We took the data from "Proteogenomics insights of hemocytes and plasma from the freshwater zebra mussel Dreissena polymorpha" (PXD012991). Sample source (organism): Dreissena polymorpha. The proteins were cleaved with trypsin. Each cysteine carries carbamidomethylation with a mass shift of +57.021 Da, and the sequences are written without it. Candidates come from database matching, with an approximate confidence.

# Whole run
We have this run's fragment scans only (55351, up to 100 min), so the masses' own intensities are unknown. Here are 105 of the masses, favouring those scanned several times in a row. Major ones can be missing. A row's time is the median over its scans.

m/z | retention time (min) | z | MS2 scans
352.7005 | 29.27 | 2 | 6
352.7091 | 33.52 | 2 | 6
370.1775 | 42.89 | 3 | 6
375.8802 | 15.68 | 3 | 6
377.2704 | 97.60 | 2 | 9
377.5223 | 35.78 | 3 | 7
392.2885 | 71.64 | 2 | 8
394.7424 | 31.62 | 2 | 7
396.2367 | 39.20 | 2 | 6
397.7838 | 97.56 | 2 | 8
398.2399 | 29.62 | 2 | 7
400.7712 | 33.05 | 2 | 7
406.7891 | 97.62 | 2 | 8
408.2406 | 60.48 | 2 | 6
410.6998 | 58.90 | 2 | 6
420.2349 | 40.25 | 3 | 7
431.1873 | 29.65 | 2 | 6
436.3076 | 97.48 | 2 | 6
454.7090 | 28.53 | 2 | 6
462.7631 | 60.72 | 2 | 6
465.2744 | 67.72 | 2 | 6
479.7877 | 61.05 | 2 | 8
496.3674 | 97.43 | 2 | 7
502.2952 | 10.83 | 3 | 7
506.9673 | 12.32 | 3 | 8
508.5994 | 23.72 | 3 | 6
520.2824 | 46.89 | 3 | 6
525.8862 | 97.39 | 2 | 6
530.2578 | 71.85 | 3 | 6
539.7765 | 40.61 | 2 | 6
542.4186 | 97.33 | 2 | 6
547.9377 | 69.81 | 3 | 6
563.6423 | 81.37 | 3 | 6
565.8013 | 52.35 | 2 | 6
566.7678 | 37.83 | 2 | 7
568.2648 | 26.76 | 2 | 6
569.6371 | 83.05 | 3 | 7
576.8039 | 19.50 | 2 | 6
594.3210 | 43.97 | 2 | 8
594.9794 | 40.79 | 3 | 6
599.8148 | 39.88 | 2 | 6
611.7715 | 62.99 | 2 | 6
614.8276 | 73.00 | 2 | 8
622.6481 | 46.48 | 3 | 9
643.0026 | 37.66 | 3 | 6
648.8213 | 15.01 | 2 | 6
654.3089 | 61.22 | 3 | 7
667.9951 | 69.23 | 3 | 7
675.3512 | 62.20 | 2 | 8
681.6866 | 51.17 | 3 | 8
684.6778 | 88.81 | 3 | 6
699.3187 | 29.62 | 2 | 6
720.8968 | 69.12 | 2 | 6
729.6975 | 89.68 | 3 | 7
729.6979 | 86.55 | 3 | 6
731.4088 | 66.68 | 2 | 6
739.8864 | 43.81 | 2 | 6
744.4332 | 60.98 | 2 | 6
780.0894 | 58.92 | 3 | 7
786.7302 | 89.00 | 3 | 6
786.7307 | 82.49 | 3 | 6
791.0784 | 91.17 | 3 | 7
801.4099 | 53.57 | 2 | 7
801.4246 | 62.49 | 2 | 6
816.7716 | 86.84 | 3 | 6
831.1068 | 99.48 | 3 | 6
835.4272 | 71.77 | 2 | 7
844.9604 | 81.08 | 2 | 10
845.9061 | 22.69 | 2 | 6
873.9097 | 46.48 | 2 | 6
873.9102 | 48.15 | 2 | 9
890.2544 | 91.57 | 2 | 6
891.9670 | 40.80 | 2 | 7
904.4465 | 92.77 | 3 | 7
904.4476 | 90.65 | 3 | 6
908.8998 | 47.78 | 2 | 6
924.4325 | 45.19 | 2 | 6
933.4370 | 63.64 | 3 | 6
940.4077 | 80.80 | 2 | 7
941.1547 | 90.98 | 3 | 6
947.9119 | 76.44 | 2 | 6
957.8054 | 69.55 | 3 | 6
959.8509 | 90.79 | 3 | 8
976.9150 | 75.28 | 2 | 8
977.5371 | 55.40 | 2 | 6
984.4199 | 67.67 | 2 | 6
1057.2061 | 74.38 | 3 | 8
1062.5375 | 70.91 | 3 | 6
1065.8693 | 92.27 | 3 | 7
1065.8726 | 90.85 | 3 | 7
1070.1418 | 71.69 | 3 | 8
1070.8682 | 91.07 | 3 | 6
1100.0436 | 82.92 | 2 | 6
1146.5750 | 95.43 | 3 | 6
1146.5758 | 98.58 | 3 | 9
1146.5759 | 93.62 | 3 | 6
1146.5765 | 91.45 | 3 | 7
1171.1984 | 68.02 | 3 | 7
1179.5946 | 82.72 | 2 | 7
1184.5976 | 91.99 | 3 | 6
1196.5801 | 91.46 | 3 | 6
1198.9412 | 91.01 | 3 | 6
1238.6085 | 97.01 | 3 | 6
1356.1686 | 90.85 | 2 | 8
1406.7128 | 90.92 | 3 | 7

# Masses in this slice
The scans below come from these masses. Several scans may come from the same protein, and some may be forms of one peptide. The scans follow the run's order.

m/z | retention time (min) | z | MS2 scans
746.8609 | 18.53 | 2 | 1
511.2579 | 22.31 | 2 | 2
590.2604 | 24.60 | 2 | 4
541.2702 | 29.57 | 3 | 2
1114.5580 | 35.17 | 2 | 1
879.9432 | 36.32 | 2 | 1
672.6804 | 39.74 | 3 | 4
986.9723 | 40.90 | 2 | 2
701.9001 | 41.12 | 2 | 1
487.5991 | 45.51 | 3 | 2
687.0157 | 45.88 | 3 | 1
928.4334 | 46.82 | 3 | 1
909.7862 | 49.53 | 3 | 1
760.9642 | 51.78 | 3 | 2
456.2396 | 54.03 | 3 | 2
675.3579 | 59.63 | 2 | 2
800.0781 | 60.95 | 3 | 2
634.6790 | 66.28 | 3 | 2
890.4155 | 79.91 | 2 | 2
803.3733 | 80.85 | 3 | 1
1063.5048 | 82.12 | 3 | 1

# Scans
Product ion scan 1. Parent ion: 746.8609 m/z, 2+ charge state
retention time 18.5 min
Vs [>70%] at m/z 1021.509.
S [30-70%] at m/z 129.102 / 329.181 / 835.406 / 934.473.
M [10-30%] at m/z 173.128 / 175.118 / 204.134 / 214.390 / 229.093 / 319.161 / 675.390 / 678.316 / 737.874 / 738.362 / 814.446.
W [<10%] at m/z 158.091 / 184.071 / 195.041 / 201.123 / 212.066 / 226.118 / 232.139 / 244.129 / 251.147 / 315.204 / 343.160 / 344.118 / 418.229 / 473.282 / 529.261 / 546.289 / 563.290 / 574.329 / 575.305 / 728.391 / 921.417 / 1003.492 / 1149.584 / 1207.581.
Peptide: NNDKSVCTTAAVGR
Est. probability: 99%
Identified fragments: 158.091: y1-NH3, 175.118: y1, 212.066: b2-NH3, 229.093: b2, 232.139: y2, 244.129: int(DK), 315.204: int(KSV), 344.118: b3, 473.282: y5, 574.329: y6, 575.305: y11++, 835.406: y8, 934.473: y9, 1003.492: y10-H2O, 1021.509: y10

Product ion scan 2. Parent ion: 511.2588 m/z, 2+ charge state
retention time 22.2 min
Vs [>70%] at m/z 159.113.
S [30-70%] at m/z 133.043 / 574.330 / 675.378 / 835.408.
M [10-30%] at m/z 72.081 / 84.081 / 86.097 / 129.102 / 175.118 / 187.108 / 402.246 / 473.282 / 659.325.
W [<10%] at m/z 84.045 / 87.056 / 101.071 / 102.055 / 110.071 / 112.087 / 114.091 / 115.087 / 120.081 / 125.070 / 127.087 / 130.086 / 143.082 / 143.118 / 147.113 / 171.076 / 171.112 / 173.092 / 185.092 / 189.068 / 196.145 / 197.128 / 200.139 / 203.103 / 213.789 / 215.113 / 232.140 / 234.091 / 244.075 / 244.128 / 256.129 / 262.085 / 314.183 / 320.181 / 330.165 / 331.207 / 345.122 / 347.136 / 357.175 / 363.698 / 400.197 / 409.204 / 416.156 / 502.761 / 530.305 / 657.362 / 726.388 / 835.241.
Relative to scan 1, this peptide measures about 471.20 Da lighter. The peaks in common include scan 1's y1, y2, y5, y6 and y8.
Peptide: SVCTTAAVGR
Est. probability: 99%
Identified fragments: 72.081: imm(V), 112.087: imm(R-NH3), 115.087: int(AA-CO), 133.043: imm(C(cam)), 143.082: int(AA), 143.118: int(AV-CO), 159.113: a2, 171.112: int(AV), 173.092: int(TA), 175.118: y1, 185.092: int(TT-H2O), 187.108: b2, 203.103: int(TT), 215.113: y2-NH3, 232.140: y2, 234.091: int(CT-CO), 244.075: int(CT-H2O), 244.128: int(TAA), 262.085: int(CT), 314.183: y3-NH3, 331.207: y3, 347.136: b3, 402.246: y4, 409.204: y8-H2O++, 473.282: y5, 574.330: y6, 657.362: y7-H2O, 675.378: y7, 835.408: y8

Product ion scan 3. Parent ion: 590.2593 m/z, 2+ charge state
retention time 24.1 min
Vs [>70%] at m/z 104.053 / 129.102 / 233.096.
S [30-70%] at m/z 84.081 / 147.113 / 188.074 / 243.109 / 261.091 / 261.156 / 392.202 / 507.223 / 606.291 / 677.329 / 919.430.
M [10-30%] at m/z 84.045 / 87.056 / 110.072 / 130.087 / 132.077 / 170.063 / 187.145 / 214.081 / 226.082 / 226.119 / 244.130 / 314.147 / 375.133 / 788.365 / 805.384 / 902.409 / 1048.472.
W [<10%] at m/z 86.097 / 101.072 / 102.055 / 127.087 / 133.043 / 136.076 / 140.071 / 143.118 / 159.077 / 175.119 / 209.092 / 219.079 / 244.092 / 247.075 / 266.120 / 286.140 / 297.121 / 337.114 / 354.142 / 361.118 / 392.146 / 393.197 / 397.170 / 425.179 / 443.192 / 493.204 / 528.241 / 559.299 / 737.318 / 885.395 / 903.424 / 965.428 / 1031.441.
Peptide: MENQAVDMNK
Est. probability: 99%
Identified fragments: 84.045: imm(E-H2O), 84.081: imm(K-NH3), 87.056: imm(N), 101.072: imm(Q), 102.055: imm(E), 104.053: imm(M), 129.102: y1-H2O, 130.087: y1-NH3, 147.113: y1, 219.079: int(DM-CO), 226.082: int(EN-H2O), 233.096: a2, 243.109: int(NQ), 244.092: int(EN), 244.130: y2-NH3, 247.075: int(DM), 261.091: b2, 261.156: y2, 286.140: int(AVD), 314.147: int(NQA), 361.118: int(DMN), 375.133: b3, 443.192: int(ENQA), 507.223: y4, 606.291: y5, 677.329: y6, 788.365: y7-NH3, 805.384: y7, 902.409: y8-NH3, 919.430: y8, 1031.441: y9-NH3, 1048.472: y9

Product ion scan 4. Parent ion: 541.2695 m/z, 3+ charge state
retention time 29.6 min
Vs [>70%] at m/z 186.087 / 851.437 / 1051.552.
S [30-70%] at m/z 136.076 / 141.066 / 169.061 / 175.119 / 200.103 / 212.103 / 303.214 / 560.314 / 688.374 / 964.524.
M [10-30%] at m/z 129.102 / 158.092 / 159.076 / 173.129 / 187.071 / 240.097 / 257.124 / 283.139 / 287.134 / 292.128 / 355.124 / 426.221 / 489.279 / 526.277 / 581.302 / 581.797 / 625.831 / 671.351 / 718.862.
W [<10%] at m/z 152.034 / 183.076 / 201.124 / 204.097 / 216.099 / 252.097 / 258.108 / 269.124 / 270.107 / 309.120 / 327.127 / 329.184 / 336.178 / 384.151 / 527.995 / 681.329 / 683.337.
Peptide: ANADAQSLYQAGEKR
Est. probability: 99%
Identified fragments: 136.076: imm(Y), 158.092: a2, 159.076: int(AD-CO), 169.061: b2-NH3, 173.129: int(SL-CO), 175.119: y1, 186.087: b2, 187.071: int(AD), 200.103: int(AQ), 201.124: int(SL), 216.099: int(QS), 240.097: b3-NH3, 257.124: b3, 258.108: int(ADA), 269.124: int(AQS-H2O), 287.134: int(AQS), 292.128: int(YQ), 303.214: y2, 329.184: int(QSL), 336.178: y6-NH3++, 355.124: b4-NH3, 426.221: y7++, 489.279: y4, 526.277: y9++, 560.314: y5, 581.302: y10-H2O++, 581.797: y10-NH3++, 625.831: y11++, 671.351: y6-NH3, 683.337: y12++, 688.374: y6, 718.862: y13++, 851.437: y7, 964.524: y8, 1051.552: y9

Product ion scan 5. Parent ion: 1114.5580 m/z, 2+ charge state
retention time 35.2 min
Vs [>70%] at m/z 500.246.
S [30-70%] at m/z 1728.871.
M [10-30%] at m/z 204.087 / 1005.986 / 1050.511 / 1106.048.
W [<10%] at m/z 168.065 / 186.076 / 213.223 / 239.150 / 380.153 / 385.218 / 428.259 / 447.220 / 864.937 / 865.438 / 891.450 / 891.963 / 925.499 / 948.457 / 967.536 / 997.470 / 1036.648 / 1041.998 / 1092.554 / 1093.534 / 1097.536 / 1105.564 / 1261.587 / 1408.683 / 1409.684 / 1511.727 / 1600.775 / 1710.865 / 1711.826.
Peptide: VREDPTLRPAANFNAENDAK
Est. probability: 90%
Identified fragments: 239.150: b2-NH3, 385.218: b3, 447.220: y4, 500.246: b4, 864.937: y16++, 865.438: y16++ 13C, 891.450: b16++, 967.536: b8, 997.470: b18-NH3++, 1005.986: b18++, 1105.564: p-H2O++, 1106.048: p-NH3++, 1261.587: y12, 1710.865: y16-H2O, 1711.826: y16-NH3, 1728.871: y16

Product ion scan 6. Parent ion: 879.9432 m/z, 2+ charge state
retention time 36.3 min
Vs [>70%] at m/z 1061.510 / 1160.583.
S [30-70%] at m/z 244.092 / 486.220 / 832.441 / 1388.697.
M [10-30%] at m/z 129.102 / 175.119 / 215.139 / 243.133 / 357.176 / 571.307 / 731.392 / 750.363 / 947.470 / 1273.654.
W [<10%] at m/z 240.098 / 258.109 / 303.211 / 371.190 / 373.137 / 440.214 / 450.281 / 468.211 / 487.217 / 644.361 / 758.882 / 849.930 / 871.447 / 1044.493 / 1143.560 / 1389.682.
Peptide: LEQDIVNDTSGHFKR
Est. probability: 99%
Identified fragments: 175.119: y1, 215.139: a2, 240.098: int(EQ-H2O), 243.133: b2, 244.092: int(QD), 258.109: int(EQ), 303.211: y2, 357.176: int(QDI), 371.190: b3, 373.137: int(EQD), 450.281: y3, 468.211: b4-H2O, 486.220: b4, 644.361: y5, 731.392: y6, 750.363: y13-NH3++, 758.882: y13++, 832.441: y7, 947.470: y8, 1044.493: y9-NH3, 1061.510: y9, 1143.560: y10-NH3, 1160.583: y10, 1273.654: y11, 1388.697: y12

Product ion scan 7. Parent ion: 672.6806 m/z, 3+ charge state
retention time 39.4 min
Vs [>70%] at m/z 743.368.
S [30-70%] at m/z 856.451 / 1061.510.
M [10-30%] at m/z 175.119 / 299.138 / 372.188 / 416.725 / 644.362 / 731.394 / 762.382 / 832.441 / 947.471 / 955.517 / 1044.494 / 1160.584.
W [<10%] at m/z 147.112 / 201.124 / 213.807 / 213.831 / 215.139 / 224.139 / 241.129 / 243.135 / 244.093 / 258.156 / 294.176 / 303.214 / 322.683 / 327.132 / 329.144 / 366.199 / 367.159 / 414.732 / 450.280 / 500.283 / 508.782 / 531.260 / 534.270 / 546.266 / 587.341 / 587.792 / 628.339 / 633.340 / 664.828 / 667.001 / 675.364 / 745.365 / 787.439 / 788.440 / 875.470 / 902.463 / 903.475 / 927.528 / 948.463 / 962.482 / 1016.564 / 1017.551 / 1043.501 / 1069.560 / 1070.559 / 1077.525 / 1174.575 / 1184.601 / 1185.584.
Relative to scan 6, this peptide measures about 257.15 Da heavier. The peaks in common include that scan's y2, y3, y5, y6, y7, y8, y9 and y10. Shifted by that mass: scan 6's b2 to 500.283 (b4 here), b3 to 628.339 (b5 here), b4 to 743.368 (b6 here).
Peptide: TRLEQDIVNDTSGHFKR
Est. probability: 99%
Identified fragments: 175.119: y1, 215.139: int(LE-CO), 241.129: b2-NH3, 243.135: int(LE), 244.093: int(QD), 258.156: b2, 294.176: y4++, 303.214: y2, 322.683: y5++, 329.144: int(VND), 366.199: y6++, 372.188: b6++, 416.725: y7++, 450.280: y3, 500.283: b4, 531.260: y9++, 587.341: y4, 628.339: b5, 644.362: y5, 667.001: p-NH3+++, 731.394: y6, 743.368: b6, 832.441: y7, 856.451: b7, 927.528: a8, 947.471: y8, 955.517: b8, 1043.501: y9-H2O, 1044.494: y9-NH3, 1061.510: y9, 1069.560: b9, 1070.559: b9 13C, 1160.584: y10, 1184.601: b10

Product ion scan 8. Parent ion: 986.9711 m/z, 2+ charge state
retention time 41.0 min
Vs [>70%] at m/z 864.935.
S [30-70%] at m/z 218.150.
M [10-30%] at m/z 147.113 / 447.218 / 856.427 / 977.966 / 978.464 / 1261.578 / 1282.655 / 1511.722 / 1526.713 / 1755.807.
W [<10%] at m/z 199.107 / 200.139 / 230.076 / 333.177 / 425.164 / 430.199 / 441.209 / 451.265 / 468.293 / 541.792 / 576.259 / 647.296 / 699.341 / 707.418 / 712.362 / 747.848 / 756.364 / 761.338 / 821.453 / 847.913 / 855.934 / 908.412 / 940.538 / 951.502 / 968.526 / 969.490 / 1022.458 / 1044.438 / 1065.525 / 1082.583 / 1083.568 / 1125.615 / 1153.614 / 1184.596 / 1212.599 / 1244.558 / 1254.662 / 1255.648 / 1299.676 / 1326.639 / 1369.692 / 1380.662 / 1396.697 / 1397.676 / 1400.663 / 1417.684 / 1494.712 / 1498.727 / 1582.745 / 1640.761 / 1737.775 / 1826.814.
Against scan 5, this peptide measures about 255.17 Da lighter. Recurring here: scan 5's y4, y12 and y16++. Shifted by that mass: scan 5's b8 to 712.362 (b6 here).
Peptide: EDPTLRPAANFNAENDAK
Est. probability: 99%
Identified fragments: 147.113: y1, 199.107: int(PT), 200.139: y2-H2O, 218.150: y2, 230.076: int(ND), 333.177: y3, 425.164: b4-H2O, 447.218: y4, 468.293: int(PTLR), 576.259: y5, 647.296: y6, 699.341: b13++, 712.362: b6, 761.338: y7, 855.934: y16-H2O++, 856.427: y16-NH3++, 864.935: y16++, 908.412: y8, 977.966: p-H2O++, 978.464: p-NH3++, 1022.458: y9, 1065.525: b10, 1184.596: a11, 1212.599: b11, 1244.558: y12-NH3, 1261.578: y12, 1326.639: b12, 1380.662: b13-NH3, 1397.676: b13, 1400.663: y13-NH3, 1417.684: y13, 1498.727: a14, 1526.713: b14, 1640.761: b15, 1737.775: b16-H2O, 1755.807: b16, 1826.814: b17

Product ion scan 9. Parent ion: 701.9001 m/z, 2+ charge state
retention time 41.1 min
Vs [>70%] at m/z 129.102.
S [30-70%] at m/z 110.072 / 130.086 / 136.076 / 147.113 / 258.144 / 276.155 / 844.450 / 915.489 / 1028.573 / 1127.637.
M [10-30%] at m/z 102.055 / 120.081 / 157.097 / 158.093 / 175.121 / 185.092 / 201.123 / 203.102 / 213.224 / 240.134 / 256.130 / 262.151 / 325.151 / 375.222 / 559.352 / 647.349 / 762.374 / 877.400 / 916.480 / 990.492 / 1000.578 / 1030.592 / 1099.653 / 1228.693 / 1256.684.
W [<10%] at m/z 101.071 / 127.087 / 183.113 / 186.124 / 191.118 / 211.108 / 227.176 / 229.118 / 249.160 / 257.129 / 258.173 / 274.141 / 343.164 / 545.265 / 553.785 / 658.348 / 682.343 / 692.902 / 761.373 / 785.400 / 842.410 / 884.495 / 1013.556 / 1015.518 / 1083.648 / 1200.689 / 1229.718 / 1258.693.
Peptide: TTAVTRVDALVEK
Est. probability: 99%
Identified fragments: 102.055: imm(E), 129.102: y1-H2O, 130.086: y1-NH3, 147.113: y1, 183.113: int(VT-H2O), 185.092: b2-H2O, 201.123: int(VT), 203.102: b2, 211.108: int(VE-H2O), 229.118: int(VE), 256.130: b3-H2O, 258.144: y2-H2O, 274.141: b3, 276.155: y2, 375.222: y3, 559.352: y5, 692.902: p-H2O++, 844.450: b8, 915.489: b9, 1000.578: a10, 1013.556: y9-NH3, 1028.573: b10, 1030.592: y9, 1099.653: a11, 1127.637: b11, 1200.689: y11, 1228.693: a12, 1256.684: b12

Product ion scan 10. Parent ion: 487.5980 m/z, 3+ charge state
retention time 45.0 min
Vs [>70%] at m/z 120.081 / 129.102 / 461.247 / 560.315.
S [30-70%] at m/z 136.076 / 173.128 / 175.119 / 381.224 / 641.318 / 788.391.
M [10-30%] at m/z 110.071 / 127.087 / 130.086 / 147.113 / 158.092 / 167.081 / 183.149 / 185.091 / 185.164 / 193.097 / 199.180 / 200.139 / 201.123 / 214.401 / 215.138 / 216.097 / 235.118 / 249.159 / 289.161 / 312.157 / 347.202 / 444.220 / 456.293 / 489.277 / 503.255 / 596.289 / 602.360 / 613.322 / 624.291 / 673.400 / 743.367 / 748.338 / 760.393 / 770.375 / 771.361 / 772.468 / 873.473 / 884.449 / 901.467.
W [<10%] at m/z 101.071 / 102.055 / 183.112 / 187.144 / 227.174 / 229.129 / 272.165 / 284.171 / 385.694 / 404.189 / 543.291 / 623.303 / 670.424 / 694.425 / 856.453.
Peptide: QMRPGAFLVNTAR
Est. probability: 99%
Identified fragments: 101.071: a1, 120.081: imm(F), 158.092: y1-NH3, 175.119: y1, 216.097: int(NT), 229.129: y2-NH3, 312.157: b6-H2O++, 347.202: y3, 385.694: b7-H2O++, 444.220: y4-NH3, 461.247: y4, 543.291: y5-NH3, 560.315: y5, 613.322: a6, 623.303: b6-H2O, 624.291: b6-NH3, 641.318: b6, 673.400: y6, 760.393: a7, 770.375: b7-H2O, 771.361: b7-NH3, 788.391: b7, 873.473: a8, 884.449: b8-NH3, 901.467: b8

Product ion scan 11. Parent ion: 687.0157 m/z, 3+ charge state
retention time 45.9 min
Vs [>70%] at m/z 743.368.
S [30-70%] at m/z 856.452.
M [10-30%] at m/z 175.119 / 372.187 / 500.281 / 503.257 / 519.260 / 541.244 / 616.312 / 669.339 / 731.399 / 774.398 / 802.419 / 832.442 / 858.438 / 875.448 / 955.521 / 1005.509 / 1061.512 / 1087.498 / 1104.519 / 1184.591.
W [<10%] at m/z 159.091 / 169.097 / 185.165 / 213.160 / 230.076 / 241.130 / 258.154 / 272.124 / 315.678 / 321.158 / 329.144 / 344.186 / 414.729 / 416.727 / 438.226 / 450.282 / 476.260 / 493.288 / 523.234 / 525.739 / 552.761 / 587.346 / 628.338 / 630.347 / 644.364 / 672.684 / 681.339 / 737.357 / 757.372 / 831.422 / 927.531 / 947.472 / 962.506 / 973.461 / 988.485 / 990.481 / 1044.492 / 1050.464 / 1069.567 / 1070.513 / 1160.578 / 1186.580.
Compared with scan 7, the neutral mass is about 43.01 Da heavier. Recurring here: that scan's b5, b6, b6++, b7, b8, b9, b10 and y1. Shifted by that mass, divided by the ion's charge: scan 7's y3 to 493.288, y4 to 630.347, y4++ to 315.678, y5++ to 344.186, y6 to 774.398.
Peptide: TRLEQDIVNDTSGHFK[Carbamyl]R
Est. probability: 90%
Identified fragments: 175.119: y1, 185.165: int(IV-CO), 213.160: int(IV), 230.076: int(ND), 241.130: b2-NH3, 258.154: b2, 315.678: y4++, 329.144: int(VND), 344.186: y5++, 372.187: b6++, 438.226: y7++, 476.260: y3-NH3, 493.288: y3, 500.281: b4, 552.761: y9++, 628.338: b5, 630.347: y4, 681.339: p-NH3+++, 743.368: b6, 757.372: y6-NH3, 774.398: y6, 856.452: b7, 875.448: y7, 927.531: a8, 955.521: b8, 990.481: y8, 1069.567: b9, 1087.498: y9-NH3, 1104.519: y9, 1184.591: b10

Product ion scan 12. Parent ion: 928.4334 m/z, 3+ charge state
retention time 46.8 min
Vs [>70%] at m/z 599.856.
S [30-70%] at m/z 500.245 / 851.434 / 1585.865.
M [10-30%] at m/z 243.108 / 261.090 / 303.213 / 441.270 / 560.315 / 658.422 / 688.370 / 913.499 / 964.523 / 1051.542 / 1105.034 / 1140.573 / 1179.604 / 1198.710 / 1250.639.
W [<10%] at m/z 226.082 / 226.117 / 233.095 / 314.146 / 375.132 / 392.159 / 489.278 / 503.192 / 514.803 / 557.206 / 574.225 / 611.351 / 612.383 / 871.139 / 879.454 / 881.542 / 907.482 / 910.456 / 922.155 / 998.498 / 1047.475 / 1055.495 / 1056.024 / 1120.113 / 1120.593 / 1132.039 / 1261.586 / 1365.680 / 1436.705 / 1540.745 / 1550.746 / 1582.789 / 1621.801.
Peptide: MENQAVDMNKANADAQSLYQAGEKR at M+1
Est. probability: 99%
Identified fragments: 233.095: a2, 243.108: int(NQ), 261.090: b2, 303.213: y2, 314.146: int(NQA), 375.132: b3, 489.278: y4, 503.192: b4, 557.206: b5-NH3, 560.315: y5, 574.225: b5, 688.370: y6, 851.434: y7, 964.523: y8, 1051.542: y9, 1055.495: y19++, 1105.034: y20++, 1132.039: y21-NH3++, 1140.573: y21++, 1179.604: y10, 1250.639: y11, 1261.586: y23++, 1365.680: y12, 1436.705: y13, 1550.746: y14, 1621.801: y15

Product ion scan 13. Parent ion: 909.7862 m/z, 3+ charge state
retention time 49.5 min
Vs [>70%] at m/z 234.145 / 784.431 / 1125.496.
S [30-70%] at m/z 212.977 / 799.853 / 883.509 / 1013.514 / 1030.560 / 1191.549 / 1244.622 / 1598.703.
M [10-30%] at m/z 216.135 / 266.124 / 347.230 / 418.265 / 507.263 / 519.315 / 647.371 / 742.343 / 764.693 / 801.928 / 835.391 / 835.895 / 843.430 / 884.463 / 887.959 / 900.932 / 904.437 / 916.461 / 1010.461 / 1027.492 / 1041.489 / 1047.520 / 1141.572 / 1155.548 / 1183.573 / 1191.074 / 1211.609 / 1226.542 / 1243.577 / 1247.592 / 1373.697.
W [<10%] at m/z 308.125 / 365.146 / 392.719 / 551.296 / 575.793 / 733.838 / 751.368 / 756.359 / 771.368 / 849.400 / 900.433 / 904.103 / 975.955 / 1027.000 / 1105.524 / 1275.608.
Peptide: SGYGFINRDDTKEDVFVHQTAISK
Est. probability: 99%
Identified fragments: 216.135: y2-H2O, 234.145: y2, 266.124: int(HQ), 308.125: b3, 347.230: y3, 365.146: b4, 392.719: y7++, 418.265: y4, 519.315: y5, 647.371: y6, 733.838: b13-NH3++, 742.343: b13++, 784.431: y7, 799.853: b14++, 801.928: y14++, 849.400: b15++, 883.509: y8, 904.103: p-NH3+++, 904.437: p-NH3+++ 13C, 1010.461: b9, 1030.560: y9, 1125.496: b10, 1155.548: b20++, 1191.074: b21++, 1226.542: b11, 1247.592: b22++, 1373.697: y12, 1598.703: b14

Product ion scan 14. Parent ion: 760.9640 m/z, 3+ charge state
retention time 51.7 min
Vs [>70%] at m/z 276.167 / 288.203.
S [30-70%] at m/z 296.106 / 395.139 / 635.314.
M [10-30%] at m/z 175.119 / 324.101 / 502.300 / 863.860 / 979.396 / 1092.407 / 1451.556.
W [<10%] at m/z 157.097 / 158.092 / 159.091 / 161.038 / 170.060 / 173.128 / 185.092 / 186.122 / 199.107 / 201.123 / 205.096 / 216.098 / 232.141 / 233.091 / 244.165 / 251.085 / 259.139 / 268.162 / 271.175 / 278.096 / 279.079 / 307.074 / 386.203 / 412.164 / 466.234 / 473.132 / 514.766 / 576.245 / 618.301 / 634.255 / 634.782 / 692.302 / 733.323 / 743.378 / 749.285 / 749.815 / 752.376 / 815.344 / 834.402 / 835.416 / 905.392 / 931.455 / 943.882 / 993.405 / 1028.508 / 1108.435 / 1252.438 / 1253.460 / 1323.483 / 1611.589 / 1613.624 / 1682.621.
Peptide: CYACPMDDTTCRDPFDTR
Est. probability: 99%
Identified fragments: 158.092: y1-NH3, 175.119: y1, 259.139: y2-NH3, 276.167: y2, 296.106: a2, 324.101: b2, 395.139: b3, 635.314: y5, 692.302: y11++, 749.815: y12++, 863.860: y14++, 943.882: y15++, 979.396: y16++

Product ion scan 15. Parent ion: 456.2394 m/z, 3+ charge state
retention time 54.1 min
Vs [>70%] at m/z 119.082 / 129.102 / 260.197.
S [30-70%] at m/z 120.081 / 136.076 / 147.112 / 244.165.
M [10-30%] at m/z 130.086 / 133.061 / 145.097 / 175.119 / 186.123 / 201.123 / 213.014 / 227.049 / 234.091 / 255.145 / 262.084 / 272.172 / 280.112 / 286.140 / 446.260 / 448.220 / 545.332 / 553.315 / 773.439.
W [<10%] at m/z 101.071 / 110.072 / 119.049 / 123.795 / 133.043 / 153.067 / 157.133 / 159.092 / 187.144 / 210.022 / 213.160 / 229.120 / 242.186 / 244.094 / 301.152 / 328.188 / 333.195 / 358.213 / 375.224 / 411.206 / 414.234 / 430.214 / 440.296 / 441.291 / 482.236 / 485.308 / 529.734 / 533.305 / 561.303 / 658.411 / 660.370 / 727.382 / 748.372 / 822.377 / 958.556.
Peptide: TCFGKDLVADLK
Est. probability: 99%
Identified fragments: 120.081: imm(F), 129.102: y1-H2O, 130.086: y1-NH3, 133.043: imm(C(cam)), 147.112: y1, 186.123: int(GK), 201.123: int(DL-CO), 213.160: int(LV), 229.120: int(DL), 234.091: a2, 242.186: y2-H2O, 260.197: y2, 262.084: b2, 286.140: int(VAD), 301.152: int(GKD), 328.188: int(DLV), 375.224: y3, 414.234: int(GKDL), 446.260: y4, 448.220: int(FGKD), 545.332: y5, 553.315: y10++, 658.411: y6, 773.439: y7, 822.377: b7, 958.556: y9

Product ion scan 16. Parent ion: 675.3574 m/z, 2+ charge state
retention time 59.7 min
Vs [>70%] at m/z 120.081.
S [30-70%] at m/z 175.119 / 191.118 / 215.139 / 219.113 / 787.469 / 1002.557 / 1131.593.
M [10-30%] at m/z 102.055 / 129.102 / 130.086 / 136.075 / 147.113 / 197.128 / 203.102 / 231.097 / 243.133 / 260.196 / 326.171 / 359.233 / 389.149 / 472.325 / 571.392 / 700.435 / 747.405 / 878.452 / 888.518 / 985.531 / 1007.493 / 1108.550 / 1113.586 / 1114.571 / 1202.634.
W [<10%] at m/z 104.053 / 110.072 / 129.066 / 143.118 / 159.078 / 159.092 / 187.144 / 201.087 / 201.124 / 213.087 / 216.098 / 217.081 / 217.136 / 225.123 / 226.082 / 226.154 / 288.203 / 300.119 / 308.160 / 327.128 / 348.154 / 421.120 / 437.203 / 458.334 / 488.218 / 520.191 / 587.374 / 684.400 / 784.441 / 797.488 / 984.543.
Peptide: FAENTSEVLALR
Est. probability: 99%
Identified fragments: 102.055: imm(E), 120.081: imm(F), 175.119: y1, 191.118: a2, 201.087: int(AE), 216.098: int(NT), 217.081: int(SE), 219.113: b2, 288.203: y2, 348.154: b3, 472.325: y4, 571.392: y5, 700.435: y6, 787.469: y7, 888.518: y8, 984.543: y9-H2O, 985.531: y9-NH3, 1002.557: y9, 1113.586: y10-H2O, 1114.571: y10-NH3, 1131.593: y10, 1202.634: y11
Apparently also in the isolation window: ELTEMCEVVIK (2+), giving 147.113: y1, 243.133: b2, 260.196: y2, 458.334: y4, 587.374: y5, 747.405: y6, 878.452: y7, 1007.493: y8

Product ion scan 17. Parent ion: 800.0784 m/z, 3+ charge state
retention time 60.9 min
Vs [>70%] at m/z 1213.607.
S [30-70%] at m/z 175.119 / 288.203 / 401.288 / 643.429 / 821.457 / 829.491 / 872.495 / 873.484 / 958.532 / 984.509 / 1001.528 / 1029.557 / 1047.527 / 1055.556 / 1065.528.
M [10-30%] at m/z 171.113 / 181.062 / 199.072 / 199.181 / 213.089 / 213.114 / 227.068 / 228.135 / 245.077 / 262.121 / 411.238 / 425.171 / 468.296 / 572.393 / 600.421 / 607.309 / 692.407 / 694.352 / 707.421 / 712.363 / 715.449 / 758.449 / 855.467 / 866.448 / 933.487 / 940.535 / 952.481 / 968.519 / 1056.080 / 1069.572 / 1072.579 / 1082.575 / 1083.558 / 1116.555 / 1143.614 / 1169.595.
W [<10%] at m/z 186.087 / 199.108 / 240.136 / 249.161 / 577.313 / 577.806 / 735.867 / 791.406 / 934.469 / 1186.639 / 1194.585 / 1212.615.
Relative to scan 8, this peptide measures about 425.29 Da heavier. The peaks in common include that scan's b6, b10 and b11. Shifted by that mass: scan 8's y1 to 572.393 (y4 here), y2 to 643.429 (y5 here), y3 to 758.449 (y6 here), y4 to 872.495 (y7 here), y5 to 1001.528 (y8 here).
Peptide: EDPTLRPAANFNAENDAK[Carbamyl]ILR
Est. probability: 90%
Identified fragments: 171.113: int(PT-CO), 175.119: y1, 186.087: int(AN), 199.108: int(PT), 213.089: int(DP), 227.068: b2-H2O, 240.136: int(PAA), 245.077: b2, 262.121: int(NF), 288.203: y2, 401.288: y3, 425.171: b4-H2O, 468.296: int(PTLR), 572.393: y4, 643.429: y5, 694.352: b6-H2O, 712.363: b6, 758.449: y6, 791.406: b7-H2O, 855.467: y7-NH3, 872.495: y7, 933.487: b9-H2O, 934.469: b9-NH3, 984.509: y8-NH3, 1001.528: y8, 1047.527: b10-H2O, 1055.556: y9-NH3, 1065.528: b10, 1072.579: y9, 1169.595: y10-NH3, 1186.639: y10, 1194.585: b11-H2O, 1212.615: b11

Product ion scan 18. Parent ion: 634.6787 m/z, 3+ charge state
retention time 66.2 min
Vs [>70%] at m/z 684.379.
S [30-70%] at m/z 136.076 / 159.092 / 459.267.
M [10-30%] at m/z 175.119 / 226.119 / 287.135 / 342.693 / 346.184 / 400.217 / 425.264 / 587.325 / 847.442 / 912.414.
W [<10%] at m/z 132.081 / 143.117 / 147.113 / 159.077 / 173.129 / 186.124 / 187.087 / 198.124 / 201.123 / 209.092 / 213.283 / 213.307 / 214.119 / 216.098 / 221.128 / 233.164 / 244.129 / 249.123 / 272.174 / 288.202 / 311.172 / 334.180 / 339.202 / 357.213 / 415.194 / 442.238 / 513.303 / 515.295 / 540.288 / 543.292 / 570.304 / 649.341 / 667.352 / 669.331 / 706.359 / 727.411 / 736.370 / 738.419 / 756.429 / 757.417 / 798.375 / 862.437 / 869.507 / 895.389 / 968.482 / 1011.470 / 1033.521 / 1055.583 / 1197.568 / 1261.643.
Peptide: ISQAIKDLWYPQIGNR
Est. probability: 99%
Identified fragments: 136.076: imm(Y), 159.092: imm(W), 173.129: a2, 175.119: y1, 198.124: int(PQ-CO), 201.123: b2, 216.098: int(SQ), 226.119: int(PQ), 287.135: int(SQA), 311.172: b3-H2O, 334.180: y6-NH3++, 339.202: int(PQI), 342.693: y6++, 346.184: y3, 357.213: int(IKD), 400.217: b4, 415.194: int(DLW), 442.238: y4-NH3, 459.267: y4, 513.303: b5, 543.292: int(KDLW), 570.304: y5-NH3, 587.325: y5, 667.352: y6-NH3, 684.379: y6, 738.419: b7-H2O, 756.429: b7, 847.442: y7, 869.507: b8, 1033.521: y8, 1055.583: b9, 1261.643: y10
Apparently also in the isolation window: DKTFLTWVNEEDHLR (3+), giving 244.129: b2, 288.202: y2, 425.264: y3, 540.288: y4, 669.331: y5, 798.375: y6, 912.414: y7, 1197.568: y9

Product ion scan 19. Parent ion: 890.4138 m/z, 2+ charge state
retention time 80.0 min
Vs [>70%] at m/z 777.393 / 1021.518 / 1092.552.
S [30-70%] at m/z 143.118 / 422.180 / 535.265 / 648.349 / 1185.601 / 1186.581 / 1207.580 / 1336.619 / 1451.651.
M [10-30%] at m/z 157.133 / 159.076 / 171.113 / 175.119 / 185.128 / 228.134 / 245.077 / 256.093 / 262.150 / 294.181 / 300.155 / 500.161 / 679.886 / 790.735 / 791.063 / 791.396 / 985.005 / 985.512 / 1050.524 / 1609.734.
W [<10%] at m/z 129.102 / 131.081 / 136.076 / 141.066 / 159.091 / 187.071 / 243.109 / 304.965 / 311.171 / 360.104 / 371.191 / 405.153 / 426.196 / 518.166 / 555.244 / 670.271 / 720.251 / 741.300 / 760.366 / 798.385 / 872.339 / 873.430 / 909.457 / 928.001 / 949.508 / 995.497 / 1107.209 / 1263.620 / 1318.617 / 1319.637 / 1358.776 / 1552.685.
Peptide: GIGTDEDAMIEILCSR
Est. probability: 99%
Identified fragments: 131.081: int(GT-CO), 141.066: int(GT-H2O), 143.118: a2, 159.076: int(GT), 171.113: b2, 175.119: y1, 187.071: int(DA), 228.134: b3, 245.077: int(DE), 262.150: y2, 311.171: b4-H2O, 360.104: int(DED), 405.153: y3-NH3, 422.180: y3, 426.196: b5-H2O, 535.265: y4, 555.244: b6-H2O, 648.349: y5, 670.271: b7-H2O, 741.300: b8-H2O, 760.366: y6-NH3, 777.393: y6, 872.339: b9-H2O, 1021.518: y8, 1092.552: y9, 1207.580: y10, 1318.617: y11-H2O, 1336.619: y11, 1451.651: y12, 1552.685: y13, 1609.734: y14

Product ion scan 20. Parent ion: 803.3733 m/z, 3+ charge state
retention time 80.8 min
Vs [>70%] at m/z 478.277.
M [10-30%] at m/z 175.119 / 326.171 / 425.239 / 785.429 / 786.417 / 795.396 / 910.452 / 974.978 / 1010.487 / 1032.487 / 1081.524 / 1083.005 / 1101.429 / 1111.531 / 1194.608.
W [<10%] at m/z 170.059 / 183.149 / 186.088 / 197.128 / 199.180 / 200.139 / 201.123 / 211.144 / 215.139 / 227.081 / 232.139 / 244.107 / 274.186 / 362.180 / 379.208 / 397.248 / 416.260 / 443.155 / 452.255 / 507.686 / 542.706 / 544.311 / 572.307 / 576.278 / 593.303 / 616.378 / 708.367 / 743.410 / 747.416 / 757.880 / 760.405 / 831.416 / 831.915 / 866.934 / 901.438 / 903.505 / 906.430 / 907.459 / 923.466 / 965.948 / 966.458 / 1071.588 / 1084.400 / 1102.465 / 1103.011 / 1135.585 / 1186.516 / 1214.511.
Peptide: unidentified

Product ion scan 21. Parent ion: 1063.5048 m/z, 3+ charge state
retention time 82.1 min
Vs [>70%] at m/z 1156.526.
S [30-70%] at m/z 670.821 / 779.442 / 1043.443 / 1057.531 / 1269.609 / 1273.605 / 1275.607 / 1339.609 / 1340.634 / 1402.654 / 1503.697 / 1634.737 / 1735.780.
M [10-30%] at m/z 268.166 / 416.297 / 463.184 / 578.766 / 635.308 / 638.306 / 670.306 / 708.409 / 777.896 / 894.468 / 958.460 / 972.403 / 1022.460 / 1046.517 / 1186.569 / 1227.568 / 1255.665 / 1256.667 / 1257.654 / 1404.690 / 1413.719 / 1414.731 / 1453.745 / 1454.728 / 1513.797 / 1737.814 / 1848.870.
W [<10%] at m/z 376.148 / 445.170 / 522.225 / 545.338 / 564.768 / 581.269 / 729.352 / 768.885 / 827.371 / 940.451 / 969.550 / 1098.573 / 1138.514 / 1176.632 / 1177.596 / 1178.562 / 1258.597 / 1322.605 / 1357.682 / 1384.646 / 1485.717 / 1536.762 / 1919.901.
Peptide: SELGGHFEDAIIALTMTESEYDAYELKR
Est. probability: 99%
Identified fragments: 416.297: y3, 463.184: int(FEDA), 522.225: b10++, 545.338: y4, 578.766: b11++, 581.269: b6, 635.308: b12++, 670.821: b13++, 708.409: y5, 768.885: b15-H2O++, 777.896: b15++, 779.442: y6, 894.468: y7, 958.460: b18++, 972.403: b9, 1043.443: b10, 1057.531: y8, 1138.514: b11-H2O, 1156.526: b11, 1186.569: y9, 1269.609: b12, 1273.605: y10, 1322.605: b24++, 1340.634: b13, 1384.646: y11-H2O, 1402.654: y11, 1453.745: b14, 1503.697: y12, 1536.762: b15-H2O, 1634.737: y13, 1735.780: y14, 1848.870: y15, 1919.901: y16

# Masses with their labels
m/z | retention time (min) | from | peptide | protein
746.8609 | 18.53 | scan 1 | NNDKSVCTTAAVGR | Salivary lipocalin (A0A9D4IX11)
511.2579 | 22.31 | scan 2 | SVCTTAAVGR | Salivary lipocalin (A0A9D4IX11)
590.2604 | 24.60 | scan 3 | MENQAVDMNK | Annexin (A0A9D4LQG7)
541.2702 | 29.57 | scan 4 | ANADAQSLYQAGEKR | Annexin (A0A9D4LQG7)
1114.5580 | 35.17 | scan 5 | VREDPTLRPAANFNAENDAK | Annexin (A0A9D4LQG7)
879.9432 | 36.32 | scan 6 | LEQDIVNDTSGHFKR | Annexin (A0A9D4LQG7)
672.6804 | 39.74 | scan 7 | TRLEQDIVNDTSGHFKR | Annexin (A0A9D4LQG7)
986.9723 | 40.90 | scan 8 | EDPTLRPAANFNAENDAK | Annexin (A0A9D4LQG7)
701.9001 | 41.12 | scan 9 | TTAVTRVDALVEK | Cytochrome c oxidase subunit 4 (A0A9D4E7E2)
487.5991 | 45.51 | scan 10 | QMRPGAFLVNTAR | C-terminal-binding protein (A0A9D4IWW2)
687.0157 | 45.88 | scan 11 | TRLEQDIVNDTSGHFK[Carbamyl]R | Annexin (A0A9D4LQG7)
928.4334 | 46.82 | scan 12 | MENQAVDMNKANADAQSLYQAGEKR at M+1 | Annexin (A0A9D4LQG7)
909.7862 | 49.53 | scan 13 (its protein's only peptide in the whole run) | SGYGFINRDDTKEDVFVHQTAISK | CSD domain-containing protein (A0A9D4K0K4) (rests on one peptide)
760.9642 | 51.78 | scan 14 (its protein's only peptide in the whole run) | CYACPMDDTTCRDPFDTR | Protein quiver (A0A9D4DPE0) (rests on one peptide)
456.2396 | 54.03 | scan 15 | TCFGKDLVADLK | Annexin (A0A9D4LQG7)
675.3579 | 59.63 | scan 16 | FAENTSEVLALR | Cytochrome c oxidase subunit 4 (A0A9D4E7E2)
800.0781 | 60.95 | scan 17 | EDPTLRPAANFNAENDAK[Carbamyl]ILR | Annexin (A0A9D4LQG7)
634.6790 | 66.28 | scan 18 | ISQAIKDLWYPQIGNR | Cytochrome c oxidase subunit 4 (A0A9D4E7E2)
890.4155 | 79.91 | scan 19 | GIGTDEDAMIEILCSR | Annexin (A0A9D4LQG7)
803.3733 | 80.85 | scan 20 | not assigned | -
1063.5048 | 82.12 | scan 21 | SELGGHFEDAIIALTMTESEYDAYELKR | Annexin (A0A9D4LQG7)

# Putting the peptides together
- Scans 1 and 2: 2 peptides of Salivary lipocalin (DPMN_165829, A0A9D4IX11). These scans cover residues 106-119 of its 152 residues.
- Scans 3, 4, 5, 6, 7, 8, 11, 12, 15, 17, 19 and 21: 11 peptides of Annexin (DPMN_025094, A0A9D4LQG7). These scans cover residues 246-268, 302-341, 345-360, 378-394 and 405-429 of its 483 residues.
- Scans 9, 16 and 18: 3 peptides of Cytochrome c oxidase subunit 4 (DPMN_175870, A0A9D4E7E2). These scans cover residues 26-38, 48-63 and 89-100 of its 206 residues.